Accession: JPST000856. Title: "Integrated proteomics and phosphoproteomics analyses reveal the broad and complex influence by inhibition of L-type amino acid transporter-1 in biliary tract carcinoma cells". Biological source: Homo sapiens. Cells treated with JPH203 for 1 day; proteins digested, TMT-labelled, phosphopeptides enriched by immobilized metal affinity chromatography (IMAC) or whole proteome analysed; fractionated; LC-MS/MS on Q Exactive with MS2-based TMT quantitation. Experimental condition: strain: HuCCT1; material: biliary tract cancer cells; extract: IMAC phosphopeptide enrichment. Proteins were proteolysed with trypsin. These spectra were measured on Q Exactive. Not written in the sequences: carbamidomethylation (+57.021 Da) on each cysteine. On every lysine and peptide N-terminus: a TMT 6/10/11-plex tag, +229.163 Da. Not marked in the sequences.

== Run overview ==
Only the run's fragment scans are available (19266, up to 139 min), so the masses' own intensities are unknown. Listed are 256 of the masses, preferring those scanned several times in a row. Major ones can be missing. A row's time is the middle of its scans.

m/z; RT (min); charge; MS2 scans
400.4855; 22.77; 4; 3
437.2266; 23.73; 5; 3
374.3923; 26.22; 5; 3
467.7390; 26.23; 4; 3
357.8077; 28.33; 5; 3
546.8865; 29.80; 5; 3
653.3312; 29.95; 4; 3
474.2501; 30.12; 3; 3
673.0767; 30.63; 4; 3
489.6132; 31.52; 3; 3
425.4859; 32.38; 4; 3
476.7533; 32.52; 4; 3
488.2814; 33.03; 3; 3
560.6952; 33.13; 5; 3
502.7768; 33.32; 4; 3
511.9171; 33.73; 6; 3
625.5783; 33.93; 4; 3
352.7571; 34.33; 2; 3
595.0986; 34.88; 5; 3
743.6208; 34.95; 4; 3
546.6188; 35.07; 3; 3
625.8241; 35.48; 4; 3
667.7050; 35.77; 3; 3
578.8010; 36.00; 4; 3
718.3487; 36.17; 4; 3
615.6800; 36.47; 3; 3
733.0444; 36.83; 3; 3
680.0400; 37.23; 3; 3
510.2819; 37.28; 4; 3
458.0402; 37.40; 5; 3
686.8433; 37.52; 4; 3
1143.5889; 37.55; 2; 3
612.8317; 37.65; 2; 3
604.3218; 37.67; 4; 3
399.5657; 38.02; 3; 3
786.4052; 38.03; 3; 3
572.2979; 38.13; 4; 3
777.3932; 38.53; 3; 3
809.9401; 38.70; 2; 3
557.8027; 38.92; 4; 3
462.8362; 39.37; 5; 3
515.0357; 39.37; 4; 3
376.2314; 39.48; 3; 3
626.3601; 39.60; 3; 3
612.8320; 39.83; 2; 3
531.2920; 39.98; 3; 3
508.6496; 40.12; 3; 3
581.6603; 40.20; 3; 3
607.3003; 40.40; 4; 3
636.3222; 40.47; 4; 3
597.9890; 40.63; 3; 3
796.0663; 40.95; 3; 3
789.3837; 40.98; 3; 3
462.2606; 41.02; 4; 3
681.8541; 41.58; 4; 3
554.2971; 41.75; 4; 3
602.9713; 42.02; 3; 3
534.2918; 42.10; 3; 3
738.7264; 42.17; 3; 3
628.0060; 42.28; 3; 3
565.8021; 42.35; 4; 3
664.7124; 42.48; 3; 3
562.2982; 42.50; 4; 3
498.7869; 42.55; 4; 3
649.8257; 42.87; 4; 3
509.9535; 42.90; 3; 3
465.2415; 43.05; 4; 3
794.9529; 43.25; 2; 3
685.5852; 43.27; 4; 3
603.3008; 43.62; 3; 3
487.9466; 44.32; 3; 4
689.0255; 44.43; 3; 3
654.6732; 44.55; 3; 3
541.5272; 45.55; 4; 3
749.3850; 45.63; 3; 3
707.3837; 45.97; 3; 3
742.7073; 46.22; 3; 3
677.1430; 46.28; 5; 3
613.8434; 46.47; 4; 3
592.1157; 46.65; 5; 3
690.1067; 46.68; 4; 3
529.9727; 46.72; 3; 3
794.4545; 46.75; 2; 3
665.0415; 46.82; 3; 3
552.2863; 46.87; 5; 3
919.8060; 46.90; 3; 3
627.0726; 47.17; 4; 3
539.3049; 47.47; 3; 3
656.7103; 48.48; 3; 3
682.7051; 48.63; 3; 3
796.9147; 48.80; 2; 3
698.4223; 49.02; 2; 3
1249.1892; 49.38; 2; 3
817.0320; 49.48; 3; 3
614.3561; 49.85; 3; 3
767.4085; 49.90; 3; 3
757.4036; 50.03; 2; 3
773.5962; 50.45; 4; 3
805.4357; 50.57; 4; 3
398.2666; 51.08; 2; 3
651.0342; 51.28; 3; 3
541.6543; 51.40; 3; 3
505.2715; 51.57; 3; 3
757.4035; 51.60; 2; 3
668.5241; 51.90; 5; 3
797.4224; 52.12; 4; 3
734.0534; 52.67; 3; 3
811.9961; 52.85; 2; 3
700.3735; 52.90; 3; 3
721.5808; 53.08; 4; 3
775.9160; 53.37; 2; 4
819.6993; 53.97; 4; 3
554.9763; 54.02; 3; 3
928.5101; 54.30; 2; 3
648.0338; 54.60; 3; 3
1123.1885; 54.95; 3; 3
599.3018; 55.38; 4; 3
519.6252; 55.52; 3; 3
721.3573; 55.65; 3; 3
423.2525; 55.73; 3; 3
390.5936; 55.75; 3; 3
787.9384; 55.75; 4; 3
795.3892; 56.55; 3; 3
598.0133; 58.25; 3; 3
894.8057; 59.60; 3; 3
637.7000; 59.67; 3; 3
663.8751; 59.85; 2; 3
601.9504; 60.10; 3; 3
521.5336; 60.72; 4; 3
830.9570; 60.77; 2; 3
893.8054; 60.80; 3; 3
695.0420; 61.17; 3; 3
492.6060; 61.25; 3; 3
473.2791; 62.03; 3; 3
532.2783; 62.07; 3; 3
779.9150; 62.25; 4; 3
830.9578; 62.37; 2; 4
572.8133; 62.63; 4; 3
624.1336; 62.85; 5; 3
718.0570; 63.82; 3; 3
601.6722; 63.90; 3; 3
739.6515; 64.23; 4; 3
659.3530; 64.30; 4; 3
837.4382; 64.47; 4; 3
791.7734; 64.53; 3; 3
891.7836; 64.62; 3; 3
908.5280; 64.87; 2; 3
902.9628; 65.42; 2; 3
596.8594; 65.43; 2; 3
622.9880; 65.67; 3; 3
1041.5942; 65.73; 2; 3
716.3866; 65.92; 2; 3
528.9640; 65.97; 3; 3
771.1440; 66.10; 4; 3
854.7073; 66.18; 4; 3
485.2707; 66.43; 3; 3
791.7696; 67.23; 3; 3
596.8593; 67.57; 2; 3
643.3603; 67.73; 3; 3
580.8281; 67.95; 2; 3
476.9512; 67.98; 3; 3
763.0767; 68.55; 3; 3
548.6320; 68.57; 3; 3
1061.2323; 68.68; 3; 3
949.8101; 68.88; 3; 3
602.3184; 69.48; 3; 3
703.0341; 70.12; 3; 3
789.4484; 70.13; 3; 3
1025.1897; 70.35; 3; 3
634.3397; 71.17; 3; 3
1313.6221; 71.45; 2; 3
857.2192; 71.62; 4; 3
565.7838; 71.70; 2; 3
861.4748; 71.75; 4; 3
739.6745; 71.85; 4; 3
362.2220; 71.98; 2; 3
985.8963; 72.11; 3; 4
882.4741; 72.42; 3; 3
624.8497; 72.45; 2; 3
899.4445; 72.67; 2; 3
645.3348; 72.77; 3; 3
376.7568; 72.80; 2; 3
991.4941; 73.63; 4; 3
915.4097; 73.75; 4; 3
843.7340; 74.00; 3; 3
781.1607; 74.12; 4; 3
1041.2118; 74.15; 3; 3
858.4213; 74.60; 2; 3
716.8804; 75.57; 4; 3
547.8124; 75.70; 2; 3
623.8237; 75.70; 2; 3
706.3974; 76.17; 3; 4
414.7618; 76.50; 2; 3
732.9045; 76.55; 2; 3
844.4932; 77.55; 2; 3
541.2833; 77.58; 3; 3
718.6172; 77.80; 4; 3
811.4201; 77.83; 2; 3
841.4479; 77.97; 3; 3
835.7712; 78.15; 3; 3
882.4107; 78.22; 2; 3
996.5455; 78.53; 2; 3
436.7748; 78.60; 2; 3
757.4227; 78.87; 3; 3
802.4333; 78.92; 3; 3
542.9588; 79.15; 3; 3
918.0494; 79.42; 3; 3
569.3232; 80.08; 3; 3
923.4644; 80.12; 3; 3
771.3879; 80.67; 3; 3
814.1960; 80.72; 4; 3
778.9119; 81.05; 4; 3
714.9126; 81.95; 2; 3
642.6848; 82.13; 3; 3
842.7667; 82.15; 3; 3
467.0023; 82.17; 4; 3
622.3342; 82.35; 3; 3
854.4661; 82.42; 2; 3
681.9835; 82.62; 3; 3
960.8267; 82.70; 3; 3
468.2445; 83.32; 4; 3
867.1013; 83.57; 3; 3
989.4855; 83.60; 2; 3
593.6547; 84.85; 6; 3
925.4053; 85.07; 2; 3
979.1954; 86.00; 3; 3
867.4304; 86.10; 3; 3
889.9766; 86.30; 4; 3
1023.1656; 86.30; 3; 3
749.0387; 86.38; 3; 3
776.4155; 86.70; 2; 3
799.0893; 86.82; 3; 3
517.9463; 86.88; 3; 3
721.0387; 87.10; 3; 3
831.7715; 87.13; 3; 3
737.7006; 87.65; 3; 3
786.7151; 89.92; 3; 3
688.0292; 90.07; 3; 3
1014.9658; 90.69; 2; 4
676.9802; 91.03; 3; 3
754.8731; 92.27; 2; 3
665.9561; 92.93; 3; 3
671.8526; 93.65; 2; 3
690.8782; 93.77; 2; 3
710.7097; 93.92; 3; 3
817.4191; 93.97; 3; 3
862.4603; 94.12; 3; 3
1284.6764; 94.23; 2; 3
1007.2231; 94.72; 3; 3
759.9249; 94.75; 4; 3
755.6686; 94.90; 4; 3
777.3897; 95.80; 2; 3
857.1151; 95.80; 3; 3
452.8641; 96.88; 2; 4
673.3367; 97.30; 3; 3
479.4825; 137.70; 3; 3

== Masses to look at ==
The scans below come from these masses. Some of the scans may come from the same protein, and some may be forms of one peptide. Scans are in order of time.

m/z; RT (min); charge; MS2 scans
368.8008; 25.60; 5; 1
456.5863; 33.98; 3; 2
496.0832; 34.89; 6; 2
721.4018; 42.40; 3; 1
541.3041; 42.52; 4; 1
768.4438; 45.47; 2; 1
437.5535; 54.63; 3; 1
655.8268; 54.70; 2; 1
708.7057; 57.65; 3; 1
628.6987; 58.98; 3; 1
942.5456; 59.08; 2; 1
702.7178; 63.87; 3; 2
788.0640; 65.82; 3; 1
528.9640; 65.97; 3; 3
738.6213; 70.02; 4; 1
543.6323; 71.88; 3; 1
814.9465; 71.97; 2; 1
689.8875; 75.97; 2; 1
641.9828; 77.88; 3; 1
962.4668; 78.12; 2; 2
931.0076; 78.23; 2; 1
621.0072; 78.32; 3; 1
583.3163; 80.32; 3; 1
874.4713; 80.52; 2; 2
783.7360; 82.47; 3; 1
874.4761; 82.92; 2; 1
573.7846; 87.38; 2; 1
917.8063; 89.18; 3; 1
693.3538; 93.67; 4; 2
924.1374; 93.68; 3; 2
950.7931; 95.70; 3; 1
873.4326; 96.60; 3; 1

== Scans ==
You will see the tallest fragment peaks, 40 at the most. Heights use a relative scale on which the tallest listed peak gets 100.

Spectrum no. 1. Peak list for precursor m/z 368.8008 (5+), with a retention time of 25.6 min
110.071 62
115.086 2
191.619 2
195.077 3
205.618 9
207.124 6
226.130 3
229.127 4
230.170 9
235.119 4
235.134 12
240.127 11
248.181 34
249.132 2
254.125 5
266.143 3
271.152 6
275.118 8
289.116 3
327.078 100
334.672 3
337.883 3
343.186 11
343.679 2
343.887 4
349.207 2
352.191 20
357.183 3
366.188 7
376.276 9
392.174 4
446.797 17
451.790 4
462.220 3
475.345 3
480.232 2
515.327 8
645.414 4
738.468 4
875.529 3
Identified fragments: -
Candidate: unknown

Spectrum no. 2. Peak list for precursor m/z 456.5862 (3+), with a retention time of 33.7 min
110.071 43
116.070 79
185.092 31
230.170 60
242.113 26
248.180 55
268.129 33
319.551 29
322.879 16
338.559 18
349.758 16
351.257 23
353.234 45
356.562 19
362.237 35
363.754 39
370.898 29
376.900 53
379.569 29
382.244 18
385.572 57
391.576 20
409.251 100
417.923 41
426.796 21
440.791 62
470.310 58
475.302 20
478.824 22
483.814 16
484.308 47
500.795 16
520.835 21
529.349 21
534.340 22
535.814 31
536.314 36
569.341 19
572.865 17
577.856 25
Identified fragments:
mz,ion
116.070,y1 +P
185.092,y2-H2O
363.754,b2-NH3^2
440.791,b4-NH3^2
483.814,b5-H3PO4^2
534.340,b6-H3PO4^2
577.856,b7-H3PO4^2
230.170,whole tag
Candidate: KRPGS[+79.9663]TSP (prob. 65%); or KRPGSTS[+79.9663]P (prob. 10%); or KRPGST[+79.9663]SP (prob. 10%)
Too few site-determining ions to place the modification firmly.

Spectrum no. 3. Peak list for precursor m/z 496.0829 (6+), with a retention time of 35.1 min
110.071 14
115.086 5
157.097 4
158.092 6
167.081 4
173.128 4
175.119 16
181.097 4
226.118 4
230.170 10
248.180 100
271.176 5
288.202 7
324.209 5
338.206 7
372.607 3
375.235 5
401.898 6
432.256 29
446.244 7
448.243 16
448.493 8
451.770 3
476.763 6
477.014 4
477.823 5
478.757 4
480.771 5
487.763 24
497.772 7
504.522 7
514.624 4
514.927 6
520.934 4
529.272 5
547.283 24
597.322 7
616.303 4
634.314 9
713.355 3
Identified fragments: -
Candidate: unassigned

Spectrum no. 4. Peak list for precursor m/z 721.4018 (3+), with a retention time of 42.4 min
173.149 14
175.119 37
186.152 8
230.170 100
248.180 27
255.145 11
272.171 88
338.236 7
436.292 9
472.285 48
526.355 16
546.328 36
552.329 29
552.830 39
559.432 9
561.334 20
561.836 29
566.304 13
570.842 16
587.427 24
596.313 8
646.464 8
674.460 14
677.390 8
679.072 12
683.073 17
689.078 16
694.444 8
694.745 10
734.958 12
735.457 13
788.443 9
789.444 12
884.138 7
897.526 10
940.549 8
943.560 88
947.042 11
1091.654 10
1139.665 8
Identified fragments:
mz,ion
175.119,y1 +R
272.171,y2 +P
587.427,b1 +K
674.460,b2 +S
943.560,b5 +PGD
472.285,b5^2
734.958,b8^2 +PAK
255.145,y2-NH3
596.313,y6-H3PO4
561.334,y9-H3PO4^2
559.432,a1
646.464,a2
526.355,int PAK
694.444,int PAKPA
230.170,whole tag
735.457,b8^2 isotope
Candidate: KSPGDPAKPASS[+79.9663]PR (prob. 85%); or KSPGDPAKPAS[+79.9663]SPR (prob. 5%)
Too few site-determining ions to place the modification firmly.

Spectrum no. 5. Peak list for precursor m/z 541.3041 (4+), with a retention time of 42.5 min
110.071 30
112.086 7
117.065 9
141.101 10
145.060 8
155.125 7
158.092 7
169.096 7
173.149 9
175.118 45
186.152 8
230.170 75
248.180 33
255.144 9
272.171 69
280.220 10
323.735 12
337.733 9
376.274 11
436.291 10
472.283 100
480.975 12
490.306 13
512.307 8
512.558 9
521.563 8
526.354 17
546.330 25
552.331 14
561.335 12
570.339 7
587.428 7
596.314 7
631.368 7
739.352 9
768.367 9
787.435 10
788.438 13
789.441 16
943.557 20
The same neutral mass as scan 4, at another charge and at about the same time. The peaks in common include that scan's b1, b5, b5^2, y1 and y2.
Identified fragments:
mz,ion
175.118,y1 +R
272.171,y2 +P
587.428,b1 +K
337.733,b2^2 +S
943.557,b5 +PGD
472.283,b5^2
490.306,b8^3 +PAK
158.092,y1-NH3
255.144,y2-NH3
596.314,y6-H3PO4
561.335,y9-H3PO4^2
141.101,int PA-CO
169.096,int PA
526.354,int PAK
112.086,R-NH3 immonium
230.170,whole tag
Candidate: KSPGDPAKPASS[+79.9663]PR (prob. 90%); or KSPGDPAKPAS[+79.9663]SPR (prob. 10%)
Too few site-determining ions to place the modification firmly.

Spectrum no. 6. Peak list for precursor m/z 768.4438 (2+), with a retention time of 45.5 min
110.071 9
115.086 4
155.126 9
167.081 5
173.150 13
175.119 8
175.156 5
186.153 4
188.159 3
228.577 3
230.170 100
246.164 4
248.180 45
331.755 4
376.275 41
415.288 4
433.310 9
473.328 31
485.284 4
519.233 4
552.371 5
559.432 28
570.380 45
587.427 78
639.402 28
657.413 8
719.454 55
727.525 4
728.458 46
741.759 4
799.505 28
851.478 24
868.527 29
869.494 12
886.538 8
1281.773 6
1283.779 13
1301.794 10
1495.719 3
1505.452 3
Identified fragments:
mz,ion
376.275,y1 +K
473.328,y2 +P
570.380,y3 +P
587.427,b1 +K
799.505,b3 +PD
552.371,y3-H2O
639.402,y4-H3PO4
851.478,y6-H3PO4
868.527,b4-H3PO4
559.432,a1
719.454,precursor-H3PO4^2
230.170,whole tag
Candidate: KPDS[+79.9663]PPK (prob. 99%)

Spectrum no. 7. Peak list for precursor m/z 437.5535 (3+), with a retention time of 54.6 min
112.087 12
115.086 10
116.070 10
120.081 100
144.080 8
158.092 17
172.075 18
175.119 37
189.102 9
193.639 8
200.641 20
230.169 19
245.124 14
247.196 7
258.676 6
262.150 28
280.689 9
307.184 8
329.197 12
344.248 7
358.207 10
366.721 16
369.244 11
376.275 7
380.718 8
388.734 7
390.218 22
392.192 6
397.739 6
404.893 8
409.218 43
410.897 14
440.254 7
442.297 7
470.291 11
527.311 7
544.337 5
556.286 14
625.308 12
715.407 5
Identified fragments:
mz,ion
175.119,y1 +R
262.150,y2 +S
409.218,y3 +F
556.286,y4 +F
193.639,b1^2 +R
158.092,y1-NH3
245.124,y2-NH3
392.192,y3-NH3
625.308,y5-H3PO4
470.291,b2-NH3
329.197,b4-H3PO4^2
404.893,precursor-H3PO4^3
112.087,R-NH3 immonium
120.081,F immonium
230.169,whole tag
Candidate: RTTS[+79.9663]FFSR (prob. 85%); or RTT[+79.9663]SFFSR (prob. 10%)
Too few site-determining ions to place the modification firmly.

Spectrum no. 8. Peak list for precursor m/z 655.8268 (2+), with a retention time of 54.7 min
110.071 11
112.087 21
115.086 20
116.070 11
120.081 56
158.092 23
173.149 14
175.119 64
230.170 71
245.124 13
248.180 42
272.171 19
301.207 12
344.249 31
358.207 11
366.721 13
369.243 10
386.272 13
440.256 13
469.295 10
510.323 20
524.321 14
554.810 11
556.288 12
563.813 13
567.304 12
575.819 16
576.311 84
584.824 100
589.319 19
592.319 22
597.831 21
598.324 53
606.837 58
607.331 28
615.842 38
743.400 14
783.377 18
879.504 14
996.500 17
Identified fragments:
mz,ion
175.119,y1 +R
556.288,y4 +FFS
386.272,b1 +R
158.092,y1-NH3
245.124,y2-NH3
606.837,precursor-H3PO4^2
112.087,R-NH3 immonium
120.081,F immonium
230.170,whole tag
Candidate: RTTS[+79.9663]FFSR (prob. 35%); or RT[+79.9663]TSFFSR (prob. 30%); or RTT[+79.9663]SFFSR (prob. 25%)
Too few site-determining ions to place the modification firmly.

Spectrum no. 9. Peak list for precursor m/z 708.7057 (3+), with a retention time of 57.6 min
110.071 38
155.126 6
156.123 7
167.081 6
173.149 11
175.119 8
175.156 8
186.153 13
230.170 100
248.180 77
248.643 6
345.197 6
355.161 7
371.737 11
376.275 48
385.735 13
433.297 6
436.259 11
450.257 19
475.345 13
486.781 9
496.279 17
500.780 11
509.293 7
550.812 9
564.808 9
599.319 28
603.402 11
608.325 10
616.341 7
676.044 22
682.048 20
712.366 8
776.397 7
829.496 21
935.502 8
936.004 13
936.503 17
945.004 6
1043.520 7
Identified fragments: -
Candidate: none found

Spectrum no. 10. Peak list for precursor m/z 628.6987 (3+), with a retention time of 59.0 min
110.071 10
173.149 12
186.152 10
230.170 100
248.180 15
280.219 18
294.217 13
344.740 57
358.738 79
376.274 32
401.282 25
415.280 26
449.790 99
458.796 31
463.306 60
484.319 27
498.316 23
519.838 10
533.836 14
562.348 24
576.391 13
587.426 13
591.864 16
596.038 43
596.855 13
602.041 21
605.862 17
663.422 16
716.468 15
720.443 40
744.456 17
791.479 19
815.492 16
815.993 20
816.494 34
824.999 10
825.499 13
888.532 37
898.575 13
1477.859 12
Identified fragments:
mz,ion
376.274,y1 +K
463.306,y2 +S
576.391,y3 +I
663.422,y4 +S
720.443,y5 +G
791.479,y6 +A
888.532,y7 +P
587.426,b1 +K
294.217,b1^2
716.468,b2 +E
358.738,b2^2
415.280,b3^2 +L
898.575,b4-H3PO4
449.790,b4-H3PO4^2
498.316,b5-H3PO4^2
533.836,b6-H3PO4^2
562.348,b7-H3PO4^2
605.862,b8-H3PO4^2
596.038,precursor-H3PO4^3
230.170,whole tag
Candidate: KELS[+79.9663]PAGSISK (prob. 99%)

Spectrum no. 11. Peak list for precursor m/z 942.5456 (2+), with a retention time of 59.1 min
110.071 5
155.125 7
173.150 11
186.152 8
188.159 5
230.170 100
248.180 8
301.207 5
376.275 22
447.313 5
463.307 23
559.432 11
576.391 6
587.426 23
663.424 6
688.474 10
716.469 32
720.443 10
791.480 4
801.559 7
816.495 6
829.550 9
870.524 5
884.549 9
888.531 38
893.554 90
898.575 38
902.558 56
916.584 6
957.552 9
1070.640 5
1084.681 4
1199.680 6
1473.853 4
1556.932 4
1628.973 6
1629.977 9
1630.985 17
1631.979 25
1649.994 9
The same neutral mass as scan 10, in a different charge state and at about the same time. Shared peaks include scan 10's b2, y1, y2, y3, y4, y5, y6 and y7.
Identified fragments:
mz,ion
376.275,y1 +K
463.307,y2 +S
576.391,y3 +I
663.424,y4 +S
720.443,y5 +G
791.480,y6 +A
888.531,y7 +P
587.426,b1 +K
716.469,b2 +E
829.550,b3 +L
870.524,y7-H2O
957.552,y8-H3PO4
1070.640,y9-H3PO4
1199.680,y10-H3PO4
898.575,b4-H3PO4
559.432,a1
688.474,a2
801.559,a3
893.554,precursor-H3PO4^2
230.170,whole tag
Candidate: KELS[+79.9663]PAGSISK (prob. 99%)

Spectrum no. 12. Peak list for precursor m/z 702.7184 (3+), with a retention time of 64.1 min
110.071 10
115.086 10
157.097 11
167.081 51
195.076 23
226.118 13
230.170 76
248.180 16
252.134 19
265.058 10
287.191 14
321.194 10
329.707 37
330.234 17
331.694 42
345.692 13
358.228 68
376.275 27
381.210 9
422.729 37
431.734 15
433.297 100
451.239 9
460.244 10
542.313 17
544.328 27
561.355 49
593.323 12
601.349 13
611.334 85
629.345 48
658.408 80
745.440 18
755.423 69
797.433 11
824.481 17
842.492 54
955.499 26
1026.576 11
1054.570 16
Identified fragments: -
Candidate: unidentified

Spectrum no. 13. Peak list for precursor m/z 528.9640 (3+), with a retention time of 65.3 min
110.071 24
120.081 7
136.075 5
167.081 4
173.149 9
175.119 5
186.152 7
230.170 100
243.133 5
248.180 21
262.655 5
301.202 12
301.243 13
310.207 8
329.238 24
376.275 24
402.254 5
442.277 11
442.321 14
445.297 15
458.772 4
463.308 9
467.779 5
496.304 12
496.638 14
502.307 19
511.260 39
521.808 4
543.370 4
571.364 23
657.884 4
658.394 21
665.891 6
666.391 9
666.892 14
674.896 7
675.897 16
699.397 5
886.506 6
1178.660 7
Identified fragments:
mz,ion
376.275,y1 +K
329.238,b1 +V
442.321,b2 +L
571.364,b3 +E
658.394,b4 +S
886.506,b6 +LD
521.808,b7^2 +R
445.297,y2-H3PO4
301.202,y3-H3PO4^2
458.772,y6-H3PO4^2
301.243,a1
543.370,a3
496.304,precursor-H3PO4^3
230.170,whole tag
496.638,precursor-H3PO4^3 isotope
Candidate: VLESLDRS[+79.9663]K (prob. 99%)

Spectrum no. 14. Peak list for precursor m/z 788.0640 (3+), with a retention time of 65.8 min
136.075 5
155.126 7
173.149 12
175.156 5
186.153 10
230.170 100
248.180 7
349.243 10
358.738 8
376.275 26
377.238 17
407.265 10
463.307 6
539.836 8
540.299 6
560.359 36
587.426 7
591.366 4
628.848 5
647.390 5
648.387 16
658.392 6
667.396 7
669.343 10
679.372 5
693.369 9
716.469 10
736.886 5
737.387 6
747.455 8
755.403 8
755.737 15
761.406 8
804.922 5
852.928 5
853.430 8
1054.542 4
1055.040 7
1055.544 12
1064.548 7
Identified fragments:
mz,ion
376.275,y1 +K
463.307,y2 +S
560.359,y3 +P
647.390,y4 +S
377.238,b1 +F
540.299,b2 +Y
669.343,b3 +E
628.848,b6^2 +TKE
693.369,b7^2 +E
736.886,b8^2 +S
349.243,a1
755.403,precursor-H3PO4^3
136.075,Y immonium
230.170,whole tag
737.387,b8^2 isotope
755.737,precursor-H3PO4^3 isotope
Candidate: FYETKEESY[+79.9663]SPSK (prob. 40%); or FYETKEESYS[+79.9663]PSK (prob. 30%); or FYETKEES[+79.9663]YSPSK (prob. 25%)
Too few site-determining ions to place the modification firmly.

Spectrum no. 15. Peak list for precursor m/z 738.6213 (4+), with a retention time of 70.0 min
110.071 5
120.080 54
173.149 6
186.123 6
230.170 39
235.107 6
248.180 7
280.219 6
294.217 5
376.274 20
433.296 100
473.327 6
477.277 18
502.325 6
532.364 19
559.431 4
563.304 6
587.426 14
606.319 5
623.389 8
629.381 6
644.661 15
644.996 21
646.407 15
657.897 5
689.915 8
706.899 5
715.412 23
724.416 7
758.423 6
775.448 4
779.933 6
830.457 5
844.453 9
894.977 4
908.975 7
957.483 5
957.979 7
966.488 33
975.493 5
Identified fragments:
mz,ion
376.274,y1 +K
433.296,y2 +G
532.364,y3 +V
646.407,y4 +N
775.448,y5 +E
587.426,b1 +K
294.217,b1^2
502.325,b4^2 +PYR
623.389,b6^2 +IE
629.381,y4-NH3
758.423,y5-NH3
657.897,b7-H3PO4^2
715.412,b8-H3PO4^2
779.933,b9-H3PO4^2
844.453,b10-H3PO4^2
908.975,b11-H3PO4^2
966.488,b12-H3PO4^2
559.431,a1
120.080,F immonium
230.170,whole tag
Candidate: KPYRIES[+79.9663]DEEEDFENVGK (prob. 99%)

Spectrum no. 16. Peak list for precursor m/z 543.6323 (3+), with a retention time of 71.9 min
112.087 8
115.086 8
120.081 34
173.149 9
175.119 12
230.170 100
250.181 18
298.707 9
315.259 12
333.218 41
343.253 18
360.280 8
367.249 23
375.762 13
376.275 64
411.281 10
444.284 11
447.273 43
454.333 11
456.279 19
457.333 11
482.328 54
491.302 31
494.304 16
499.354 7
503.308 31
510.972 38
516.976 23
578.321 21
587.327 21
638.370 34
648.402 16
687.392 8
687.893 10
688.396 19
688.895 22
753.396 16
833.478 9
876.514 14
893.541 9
Identified fragments:
mz,ion
376.275,y1 +K
491.302,y2 +D
638.370,y3 +F
753.396,y4 +D
343.253,b1 +L
499.354,b2 +R
250.181,b2^2
298.707,b3^2 +P
482.328,b2-NH3
333.218,b4-H3PO4^2
893.541,b6-H3PO4
447.273,b6-H3PO4^2
578.321,b8-H3PO4^2
315.259,a1
510.972,precursor-H3PO4^3
112.087,R-NH3 immonium
120.081,F immonium
230.170,whole tag
Candidate: LRPS[+79.9663]LDFDK (prob. 99%)

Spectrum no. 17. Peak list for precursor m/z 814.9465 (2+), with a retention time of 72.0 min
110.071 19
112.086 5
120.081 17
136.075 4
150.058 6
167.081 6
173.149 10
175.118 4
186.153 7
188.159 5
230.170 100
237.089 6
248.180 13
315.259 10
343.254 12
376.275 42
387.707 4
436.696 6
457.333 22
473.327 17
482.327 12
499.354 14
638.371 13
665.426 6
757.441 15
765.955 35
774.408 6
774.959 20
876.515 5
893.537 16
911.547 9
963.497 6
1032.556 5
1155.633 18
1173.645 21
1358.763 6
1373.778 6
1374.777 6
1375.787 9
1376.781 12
Same neutral mass as scan 16, in a different charge state and at about the same time. Shared peaks include scan 16's b1, b2, y1 and y3.
Identified fragments:
mz,ion
376.275,y1 +K
638.371,y3 +FD
343.254,b1 +L
499.354,b2 +R
1032.556,y7-H3PO4
482.327,b2-NH3
665.426,b4-H3PO4
893.537,b6-H3PO4
1155.633,b8-H3PO4
315.259,a1
765.955,precursor-H3PO4^2
112.086,R-NH3 immonium
120.081,F immonium
230.170,whole tag
Candidate: LRPS[+79.9663]LDFDK (prob. 99%)

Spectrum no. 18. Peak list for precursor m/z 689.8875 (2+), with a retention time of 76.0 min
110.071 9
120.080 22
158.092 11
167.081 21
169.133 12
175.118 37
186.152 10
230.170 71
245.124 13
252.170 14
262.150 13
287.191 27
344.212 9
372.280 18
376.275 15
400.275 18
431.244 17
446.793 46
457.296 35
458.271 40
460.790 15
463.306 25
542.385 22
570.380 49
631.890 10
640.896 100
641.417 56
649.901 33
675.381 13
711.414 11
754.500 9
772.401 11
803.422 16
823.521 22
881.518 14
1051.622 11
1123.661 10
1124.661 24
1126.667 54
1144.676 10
Identified fragments:
mz,ion
175.118,y1 +R
262.150,y2 +S
458.271,y4 +PV
287.191,b1 +G
400.275,b2 +L
457.296,b3 +G
570.380,b4 +L
641.417,b5 +A
754.500,b6 +L
158.092,y1-NH3
245.124,y2-NH3
711.414,y7-H3PO4
881.518,y9-H3PO4
823.521,b7-H3PO4
372.280,a2
542.385,a4
640.896,precursor-H3PO4^2
230.170,whole tag
Candidate: GLGLALS[+79.9663]PVSR (prob. 99%)

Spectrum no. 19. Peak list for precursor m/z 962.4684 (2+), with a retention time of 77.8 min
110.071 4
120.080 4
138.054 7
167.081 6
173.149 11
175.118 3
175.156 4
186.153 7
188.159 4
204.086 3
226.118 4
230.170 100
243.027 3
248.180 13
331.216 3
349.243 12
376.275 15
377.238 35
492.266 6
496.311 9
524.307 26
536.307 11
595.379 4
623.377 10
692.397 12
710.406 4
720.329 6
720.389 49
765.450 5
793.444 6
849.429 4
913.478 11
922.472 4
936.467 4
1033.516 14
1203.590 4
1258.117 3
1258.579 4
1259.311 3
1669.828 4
Identified fragments:
mz,ion
376.275,y1 +K
536.307,y2 +C
720.389,y4 +PS
849.429,y5 +Q[+0.9840]
936.467,y6 +S
1033.516,y7 +P
377.238,b1 +F
524.307,b2 +F
623.377,b3 +V
710.406,b4 +S
1203.590,y9-H3PO4
692.397,b4-H2O
793.444,b5-H3PO4
349.243,a1
496.311,a2
595.379,a3
913.478,precursor-H3PO4^2
120.080,F immonium
230.170,whole tag
Candidate: FFVST[+79.9663]PSQ[+0.9840]PSCK (prob. 90%)

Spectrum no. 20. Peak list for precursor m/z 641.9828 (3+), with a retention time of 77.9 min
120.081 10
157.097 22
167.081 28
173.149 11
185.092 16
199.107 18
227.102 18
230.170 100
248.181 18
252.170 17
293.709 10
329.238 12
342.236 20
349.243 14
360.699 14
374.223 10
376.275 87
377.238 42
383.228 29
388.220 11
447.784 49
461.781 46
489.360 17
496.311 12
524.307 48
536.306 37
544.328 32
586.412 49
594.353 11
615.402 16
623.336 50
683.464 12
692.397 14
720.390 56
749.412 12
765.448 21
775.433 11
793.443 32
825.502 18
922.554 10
Identified fragments:
mz,ion
376.275,y1 +K
536.306,y2 +C
623.336,y3 +S
720.390,y4 +P
360.699,y4^2
377.238,b1 +F
524.307,b2 +F
692.397,b4-H3PO4
793.443,b5-H3PO4
349.243,a1
496.311,a2
120.081,F immonium
230.170,whole tag
Candidate: FFVS[+79.9663]TPSQPSCK at M+1 (prob. 55%); or FFVST[+79.9663]PSQPSCK at M+1 (prob. 35%); or FFVS[+79.9663]TPSQ[+0.9840]PSCK (prob. 5%)

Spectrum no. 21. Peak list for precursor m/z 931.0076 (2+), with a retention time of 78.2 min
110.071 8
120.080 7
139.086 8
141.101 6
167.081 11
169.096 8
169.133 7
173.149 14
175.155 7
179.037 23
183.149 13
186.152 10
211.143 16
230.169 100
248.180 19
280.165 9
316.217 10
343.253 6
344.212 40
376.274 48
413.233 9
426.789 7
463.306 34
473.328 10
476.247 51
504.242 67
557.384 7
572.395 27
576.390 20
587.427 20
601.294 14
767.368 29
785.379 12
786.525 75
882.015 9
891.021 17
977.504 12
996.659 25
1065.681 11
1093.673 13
Identified fragments:
mz,ion
376.274,y1 +K
463.306,y2 +S
576.390,y3 +I
786.525,y5 +PL
996.659,y7 +PL
344.212,b1 +N
504.242,b2 +C
601.294,b3 +P
1065.681,y8-H3PO4
767.368,b5-H3PO4
977.504,b7-H3PO4
316.217,a1
476.247,a2
882.015,precursor-H3PO4^2
183.149,int PL-CO
211.143,int PL
230.169,whole tag
Candidate: NCPPS[+79.9663]PLPLISK (prob. 99%)

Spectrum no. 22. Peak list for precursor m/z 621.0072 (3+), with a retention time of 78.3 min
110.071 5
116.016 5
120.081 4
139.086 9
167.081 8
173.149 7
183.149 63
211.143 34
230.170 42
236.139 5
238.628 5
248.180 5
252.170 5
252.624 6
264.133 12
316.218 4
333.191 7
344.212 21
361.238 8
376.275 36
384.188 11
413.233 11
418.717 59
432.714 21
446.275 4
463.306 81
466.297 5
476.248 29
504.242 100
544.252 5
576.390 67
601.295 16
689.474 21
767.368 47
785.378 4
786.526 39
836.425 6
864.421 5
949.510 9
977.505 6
Same neutral mass as scan 21, in a different charge state and at about the same time. The peaks in common include that scan's b1, b2, b3, y1, y2, y3 and y5.
Identified fragments:
mz,ion
376.275,y1 +K
463.306,y2 +S
576.390,y3 +I
689.474,y4 +L
786.526,y5 +P
344.212,b1 +N
504.242,b2 +C
601.295,b3 +P
446.275,y2-NH3
767.368,b5-H3PO4
864.421,b6-H3PO4
977.505,b7-H3PO4
316.218,a1
476.248,a2
183.149,int PL-CO
211.143,int PL
230.170,whole tag
Candidate: NCPPS[+79.9663]PLPLISK (prob. 99%)

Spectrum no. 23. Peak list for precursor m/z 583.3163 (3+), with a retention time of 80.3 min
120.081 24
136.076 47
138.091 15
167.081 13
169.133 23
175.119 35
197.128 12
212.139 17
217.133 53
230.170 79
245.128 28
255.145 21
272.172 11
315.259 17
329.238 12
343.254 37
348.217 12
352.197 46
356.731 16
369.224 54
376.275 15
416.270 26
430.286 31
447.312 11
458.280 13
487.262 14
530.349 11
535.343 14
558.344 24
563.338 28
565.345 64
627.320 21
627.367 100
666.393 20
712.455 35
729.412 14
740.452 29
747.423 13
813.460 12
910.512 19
Identified fragments:
mz,ion
175.119,y1 +R
272.172,y2 +P
369.224,y3 +P
565.345,y5 +PV
666.393,y6 +T
813.460,y7 +F
910.512,y8 +P
343.254,b1 +L
430.286,b2 +S
558.344,b3 +Q
255.145,y2-NH3
352.197,y3-NH3
627.367,b4-H3PO4
740.452,b5-H3PO4
315.259,a1
530.349,a3
169.133,int PV-CO
197.128,int PV
217.133,int PF-CO
245.128,int PF
120.081,F immonium
230.170,whole tag
Candidate: LSQS[+79.9663]IPFTPVPPR (prob. 99%)

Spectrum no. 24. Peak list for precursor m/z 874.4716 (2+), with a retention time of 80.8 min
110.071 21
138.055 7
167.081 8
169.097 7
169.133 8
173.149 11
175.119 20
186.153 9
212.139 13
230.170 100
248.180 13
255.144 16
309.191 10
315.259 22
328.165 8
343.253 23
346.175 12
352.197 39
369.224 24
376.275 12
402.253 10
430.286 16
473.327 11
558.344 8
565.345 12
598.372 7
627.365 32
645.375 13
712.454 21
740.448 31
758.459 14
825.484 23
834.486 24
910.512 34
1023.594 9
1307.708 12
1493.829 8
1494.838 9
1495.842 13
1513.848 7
Same neutral mass as scan 23, at another charge and at about the same time. The peaks in common include that scan's b1, b2, b3, y1, y3, y5 and y8.
Identified fragments:
mz,ion
175.119,y1 +R
369.224,y3 +PP
565.345,y5 +PV
910.512,y8 +PFT
1023.594,y9 +I
343.253,b1 +L
430.286,b2 +S
558.344,b3 +Q
255.144,y2-NH3
352.197,y3-NH3
1307.708,y12-H3PO4
627.365,b4-H3PO4
740.448,b5-H3PO4
315.259,a1
825.484,precursor-H3PO4^2
328.165,int PFT-H2O
346.175,int PFT
230.170,whole tag
Candidate: LSQS[+79.9663]IPFTPVPPR (prob. 75%); or LSQSIPFT[+79.9663]PVPPR (prob. 25%)
Too few site-determining ions to place the modification firmly.

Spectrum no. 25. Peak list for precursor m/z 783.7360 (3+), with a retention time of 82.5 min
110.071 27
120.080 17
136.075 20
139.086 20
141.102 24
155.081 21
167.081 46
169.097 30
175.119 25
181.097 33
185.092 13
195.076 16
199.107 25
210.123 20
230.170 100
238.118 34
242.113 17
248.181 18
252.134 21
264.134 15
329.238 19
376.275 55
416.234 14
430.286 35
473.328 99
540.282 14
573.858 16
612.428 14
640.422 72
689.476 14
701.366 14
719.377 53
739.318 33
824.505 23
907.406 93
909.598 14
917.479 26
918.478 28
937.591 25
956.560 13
Identified fragments:
mz,ion
175.119,y1 +R
739.318,y6
907.406,y8 +PA
329.238,b1 +V
430.286,b2 +T
640.422,b4 +PL
824.505,b6 +PS
937.591,b7 +L
612.428,a4
909.598,a7
136.075,Y immonium
230.170,whole tag
Candidate: VTPLPSLAS[+79.9663]PAVPAPGYCSR (prob. 90%)

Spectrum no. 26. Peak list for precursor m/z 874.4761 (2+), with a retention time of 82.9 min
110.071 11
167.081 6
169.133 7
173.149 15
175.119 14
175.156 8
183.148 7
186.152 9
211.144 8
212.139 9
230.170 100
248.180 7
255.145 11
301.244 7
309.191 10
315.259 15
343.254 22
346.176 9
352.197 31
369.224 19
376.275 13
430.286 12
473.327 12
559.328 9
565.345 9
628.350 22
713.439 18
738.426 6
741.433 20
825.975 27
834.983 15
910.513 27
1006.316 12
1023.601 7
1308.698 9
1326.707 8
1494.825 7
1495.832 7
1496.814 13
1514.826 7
The same neutral mass as scan 23, at another charge, but 3 min later. Shared peaks include scan 23's b1, b2, y1, y3, y5 and y8.
Identified fragments:
mz,ion
175.119,y1 +R
369.224,y3 +PP
565.345,y5 +PV
910.513,y8 +PFT
1023.601,y9 +I
343.254,b1 +L
430.286,b2 +S
255.145,y2-NH3
352.197,y3-NH3
315.259,a1
346.176,int PFT
230.170,whole tag
Candidate: LSQS[+79.9663]IPFTPVPPR (prob. 90%)

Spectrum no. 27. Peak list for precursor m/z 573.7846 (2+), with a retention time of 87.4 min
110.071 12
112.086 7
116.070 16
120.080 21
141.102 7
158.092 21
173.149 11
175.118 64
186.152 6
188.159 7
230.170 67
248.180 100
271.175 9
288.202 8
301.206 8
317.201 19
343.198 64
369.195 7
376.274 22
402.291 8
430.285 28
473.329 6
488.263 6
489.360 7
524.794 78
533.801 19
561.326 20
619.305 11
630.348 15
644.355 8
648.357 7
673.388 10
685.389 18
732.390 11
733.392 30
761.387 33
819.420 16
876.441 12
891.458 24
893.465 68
Identified fragments:
mz,ion
175.118,y1 +R
288.202,y2 +I
317.201,b1 +S
430.285,b2 +L
561.326,b3 +M
158.092,y1-NH3
271.175,y2-NH3
488.263,y4-H3PO4
619.305,y5-H3PO4
732.390,y6-H3PO4
630.348,b4-H3PO4
761.387,b5-H3PO4
402.291,a2
524.794,precursor-H3PO4^2
112.086,R-NH3 immonium
230.170,whole tag
Candidate: SLMS[+79.9663]MIR (prob. 99%)

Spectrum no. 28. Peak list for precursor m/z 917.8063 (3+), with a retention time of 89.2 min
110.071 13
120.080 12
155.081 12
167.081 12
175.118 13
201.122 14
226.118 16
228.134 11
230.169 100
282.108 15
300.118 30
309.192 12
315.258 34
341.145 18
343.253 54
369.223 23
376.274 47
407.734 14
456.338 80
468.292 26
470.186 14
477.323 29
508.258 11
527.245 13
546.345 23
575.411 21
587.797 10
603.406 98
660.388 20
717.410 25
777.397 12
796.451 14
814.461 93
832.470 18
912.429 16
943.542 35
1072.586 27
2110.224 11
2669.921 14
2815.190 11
Identified fragments:
mz,ion
376.274,y1 +K
477.323,y2 +T
912.429,y6
343.253,b1 +I
456.338,b2 +I
603.406,b3 +F
943.542,b6 +PQD
1072.586,b7 +E
546.345,y3-H3PO4
660.388,y4-H3PO4
717.410,y5-H3PO4
814.461,y6-H3PO4
407.734,y6-H3PO4^2
315.258,a1
575.411,a3
155.081,int PG
226.118,int PQ
228.134,int LN
282.108,int PSD-H2O
300.118,int PSD
341.145,int PQD
470.186,int PQDE
527.245,int PSDLN
120.080,F immonium
230.169,whole tag
Candidate: IIFPQDEPSDLNLQPGNS[+79.9663]TK (prob. 98%)

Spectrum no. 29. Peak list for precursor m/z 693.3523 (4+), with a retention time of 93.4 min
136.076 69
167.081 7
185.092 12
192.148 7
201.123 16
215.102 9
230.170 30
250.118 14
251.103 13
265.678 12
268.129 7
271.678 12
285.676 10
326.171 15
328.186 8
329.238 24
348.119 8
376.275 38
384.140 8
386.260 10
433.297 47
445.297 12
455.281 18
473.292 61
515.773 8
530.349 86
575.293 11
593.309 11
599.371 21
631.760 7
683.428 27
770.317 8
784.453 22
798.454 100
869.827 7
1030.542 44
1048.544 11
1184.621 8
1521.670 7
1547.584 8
Identified fragments:
mz,ion
376.275,y1 +K
433.297,y2 +G
530.349,y3 +P
265.678,y3^2
329.238,b1 +V
386.260,b2 +G
473.292,b3 +S
683.428,b5 +PL
798.454,b6 +D
1048.544,b8 +YS
599.371,y4-H3PO4
784.453,y6-H3PO4
455.281,b3-H2O
1030.542,b8-H2O
445.297,a3
167.081,int SP-H2O
185.092,int SP
201.123,int SL
215.102,int VD
251.103,int YS
326.171,int PLD
328.186,int LVD
136.076,Y immonium
230.170,whole tag
Candidate: VGSPLDYSLVDLPSTNGQS[+79.9663]PGK at M+1 (prob. 98%)

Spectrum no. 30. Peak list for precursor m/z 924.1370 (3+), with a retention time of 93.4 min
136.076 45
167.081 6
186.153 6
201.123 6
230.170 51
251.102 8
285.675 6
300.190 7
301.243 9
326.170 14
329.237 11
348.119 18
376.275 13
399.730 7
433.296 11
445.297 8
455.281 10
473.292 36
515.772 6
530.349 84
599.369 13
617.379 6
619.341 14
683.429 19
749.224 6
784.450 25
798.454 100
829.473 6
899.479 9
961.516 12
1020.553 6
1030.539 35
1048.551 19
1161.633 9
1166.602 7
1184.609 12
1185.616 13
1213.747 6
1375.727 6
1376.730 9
Identified fragments:
mz,ion
376.275,y1 +K
433.296,y2 +G
530.349,y3 +P
329.237,b1 +V
473.292,b3 +GS
683.429,b5 +PL
798.454,b6 +D
961.516,b7 +Y
1048.551,b8 +S
1161.633,b9 +L
1375.727,b11 +VD
599.369,y4-H3PO4
300.190,y4-H3PO4^2
784.450,y6-H3PO4
455.281,b3-H2O
1030.539,b8-H2O
301.243,a1
445.297,a3
1020.553,a8
201.123,int SL
251.102,int YS
326.170,int PLD
136.076,Y immonium
230.170,whole tag
1376.730,b11 isotope
Candidate: VGSPLDYSLVDLPSTNGQS[+79.9663]PGK at M+1 (prob. 65%); or VGSPLDYSLVDLPS[+79.9663]TN[+0.9840]GQSPGK (prob. 30%)

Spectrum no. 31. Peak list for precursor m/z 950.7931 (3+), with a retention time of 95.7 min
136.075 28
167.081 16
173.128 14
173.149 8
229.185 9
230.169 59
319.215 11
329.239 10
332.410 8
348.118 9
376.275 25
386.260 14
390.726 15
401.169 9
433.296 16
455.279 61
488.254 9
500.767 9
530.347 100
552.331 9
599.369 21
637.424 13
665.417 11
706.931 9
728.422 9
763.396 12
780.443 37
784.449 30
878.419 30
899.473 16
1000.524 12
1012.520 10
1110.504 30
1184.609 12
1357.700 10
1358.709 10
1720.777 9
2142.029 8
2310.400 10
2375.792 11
Identified fragments:
mz,ion
376.275,y1 +K
433.296,y2 +G
530.347,y3 +P
329.239,b1 +V
386.260,b2 +G
763.396,b5 +S[+79.9663]PL
878.419,b6 +D
599.369,y4-H3PO4
784.449,y6-H3PO4
455.279,b3-H3PO4
552.331,b4-H3PO4
665.417,b5-H3PO4
780.443,b6-H3PO4
1110.504,b8-H2O
136.075,Y immonium
230.169,whole tag
Candidate: VGS[+79.9663]PLDYSLVDLPSTNGQS[+79.9663]PGK at M+1 (prob. 95%)

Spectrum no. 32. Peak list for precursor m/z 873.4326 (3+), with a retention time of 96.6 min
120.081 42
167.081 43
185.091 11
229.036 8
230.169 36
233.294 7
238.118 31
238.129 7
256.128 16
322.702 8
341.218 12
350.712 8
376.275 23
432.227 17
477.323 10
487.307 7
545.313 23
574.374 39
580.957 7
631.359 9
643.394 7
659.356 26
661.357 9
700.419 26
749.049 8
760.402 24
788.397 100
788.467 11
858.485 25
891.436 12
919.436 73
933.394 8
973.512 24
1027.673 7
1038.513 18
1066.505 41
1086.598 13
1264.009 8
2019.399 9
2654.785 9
Identified fragments:
mz,ion
376.275,y1 +K
477.323,y2 +T
574.374,y3 +P
432.227,b2 +DS
545.313,b3 +L
659.356,b4 +N
788.397,b5 +E
919.436,b6 +M
1066.505,b7 +F
643.394,y4-H3PO4
700.419,y5-H3PO4
350.712,y5-H3PO4^2
858.485,y7-H3PO4
631.359,a4
760.402,a5
1038.513,a7
167.081,int PS-H2O
185.091,int PS
238.118,int PSA-H2O
256.128,int PSA
341.218,int ILN
120.081,F immonium
230.169,whole tag
Candidate: DSLNEMFPSAILNGTGS[+79.9663]PTK at M+1 (prob. 99%)

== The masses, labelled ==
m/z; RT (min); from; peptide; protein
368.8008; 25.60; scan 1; no label; -
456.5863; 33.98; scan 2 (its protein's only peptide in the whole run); KRPGS[+79.9663]TSP (site uncertain); WDR74 (rests on one peptide)
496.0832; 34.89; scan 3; no label; -
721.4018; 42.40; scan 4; KSPGDPAKPASS[+79.9663]PR (site uncertain); HJURP
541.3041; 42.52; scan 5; KSPGDPAKPASS[+79.9663]PR (site uncertain); HJURP
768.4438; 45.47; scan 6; KPDS[+79.9663]PPK; RSF1
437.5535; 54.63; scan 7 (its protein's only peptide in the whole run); RTTS[+79.9663]FFSR (site uncertain); FRMD8 (rests on one peptide)
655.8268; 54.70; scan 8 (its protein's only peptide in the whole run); RTTS[+79.9663]FFSR (site uncertain); FRMD8 (rests on one peptide)
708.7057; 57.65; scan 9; no label; -
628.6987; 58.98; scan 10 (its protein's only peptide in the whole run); KELS[+79.9663]PAGSISK; PARN (rests on one peptide)
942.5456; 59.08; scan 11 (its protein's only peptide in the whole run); KELS[+79.9663]PAGSISK; PARN (rests on one peptide)
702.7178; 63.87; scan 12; no label; -
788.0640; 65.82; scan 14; FYETKEESY[+79.9663]SPSK (site uncertain); RSF1
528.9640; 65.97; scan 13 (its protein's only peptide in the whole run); VLESLDRS[+79.9663]K; BRI3BP (rests on one peptide)
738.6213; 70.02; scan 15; KPYRIES[+79.9663]DEEEDFENVGK; RSF1
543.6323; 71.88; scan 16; LRPS[+79.9663]LDFDK; FAM53C
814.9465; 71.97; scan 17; LRPS[+79.9663]LDFDK; FAM53C
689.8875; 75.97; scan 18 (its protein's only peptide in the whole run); GLGLALS[+79.9663]PVSR; Isoform 2 of Uncharacterized protein KIAA2013 (Q8IYS2-2) (rests on one peptide)
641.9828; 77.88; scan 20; FFVS[+79.9663]TPSQPSCK at M+1 (modification uncertain); TRPM7
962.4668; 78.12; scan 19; FFVST[+79.9663]PSQ[+0.9840]PSCK; TRPM7
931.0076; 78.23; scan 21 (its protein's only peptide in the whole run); NCPPS[+79.9663]PLPLISK; MAP7D3 (rests on one peptide)
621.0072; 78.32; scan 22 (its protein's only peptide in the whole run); NCPPS[+79.9663]PLPLISK; MAP7D3 (rests on one peptide)
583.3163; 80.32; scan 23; LSQS[+79.9663]IPFTPVPPR; TRPM7
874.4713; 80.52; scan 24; LSQS[+79.9663]IPFTPVPPR (site uncertain); TRPM7
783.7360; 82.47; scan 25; VTPLPSLAS[+79.9663]PAVPAPGYCSR; HJURP
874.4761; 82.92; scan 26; LSQS[+79.9663]IPFTPVPPR; TRPM7
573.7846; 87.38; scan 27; SLMS[+79.9663]MIR; SHTN1
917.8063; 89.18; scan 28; IIFPQDEPSDLNLQPGNS[+79.9663]TK; TRPM7
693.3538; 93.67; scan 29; VGSPLDYSLVDLPSTNGQS[+79.9663]PGK at M+1; RSF1
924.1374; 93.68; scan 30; VGSPLDYSLVDLPSTNGQS[+79.9663]PGK at M+1 (modification uncertain); RSF1
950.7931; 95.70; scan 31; VGS[+79.9663]PLDYSLVDLPSTNGQS[+79.9663]PGK at M+1; RSF1
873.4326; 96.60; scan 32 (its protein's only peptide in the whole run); DSLNEMFPSAILNGTGS[+79.9663]PTK at M+1; MAP7D3 (rests on one peptide)

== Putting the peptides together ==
- Scans 4, 5 and 25: 2 peptides of Holliday junction recognition protein (HJURP, Q8NCD3). These scans cover residues 177-196 and 200-213 of its 748 residues.
- Scans 6, 14, 15, 29, 30 and 31: 4 peptides of Remodeling and spacing factor 1 (RSF1, Q96T23). These scans cover residues 464-476, 745-751 and 1339-1378 of its 1441 residues.
- Scans 19, 20, 23, 24, 26 and 28: 3 peptides of Transient receptor potential cation channel subfamily M member 7 (TRPM7, Q96QT4). These scans cover residues 1401-1412, 1566-1578 and 1834-1853 of its 1865 residues.
- Scans 21, 22 and 32: 2 peptides of MAP7 domain-containing protein 3 (MAP7D3, Q8IWC1). These scans cover residues 520-531 and 754-773 of its 876 residues.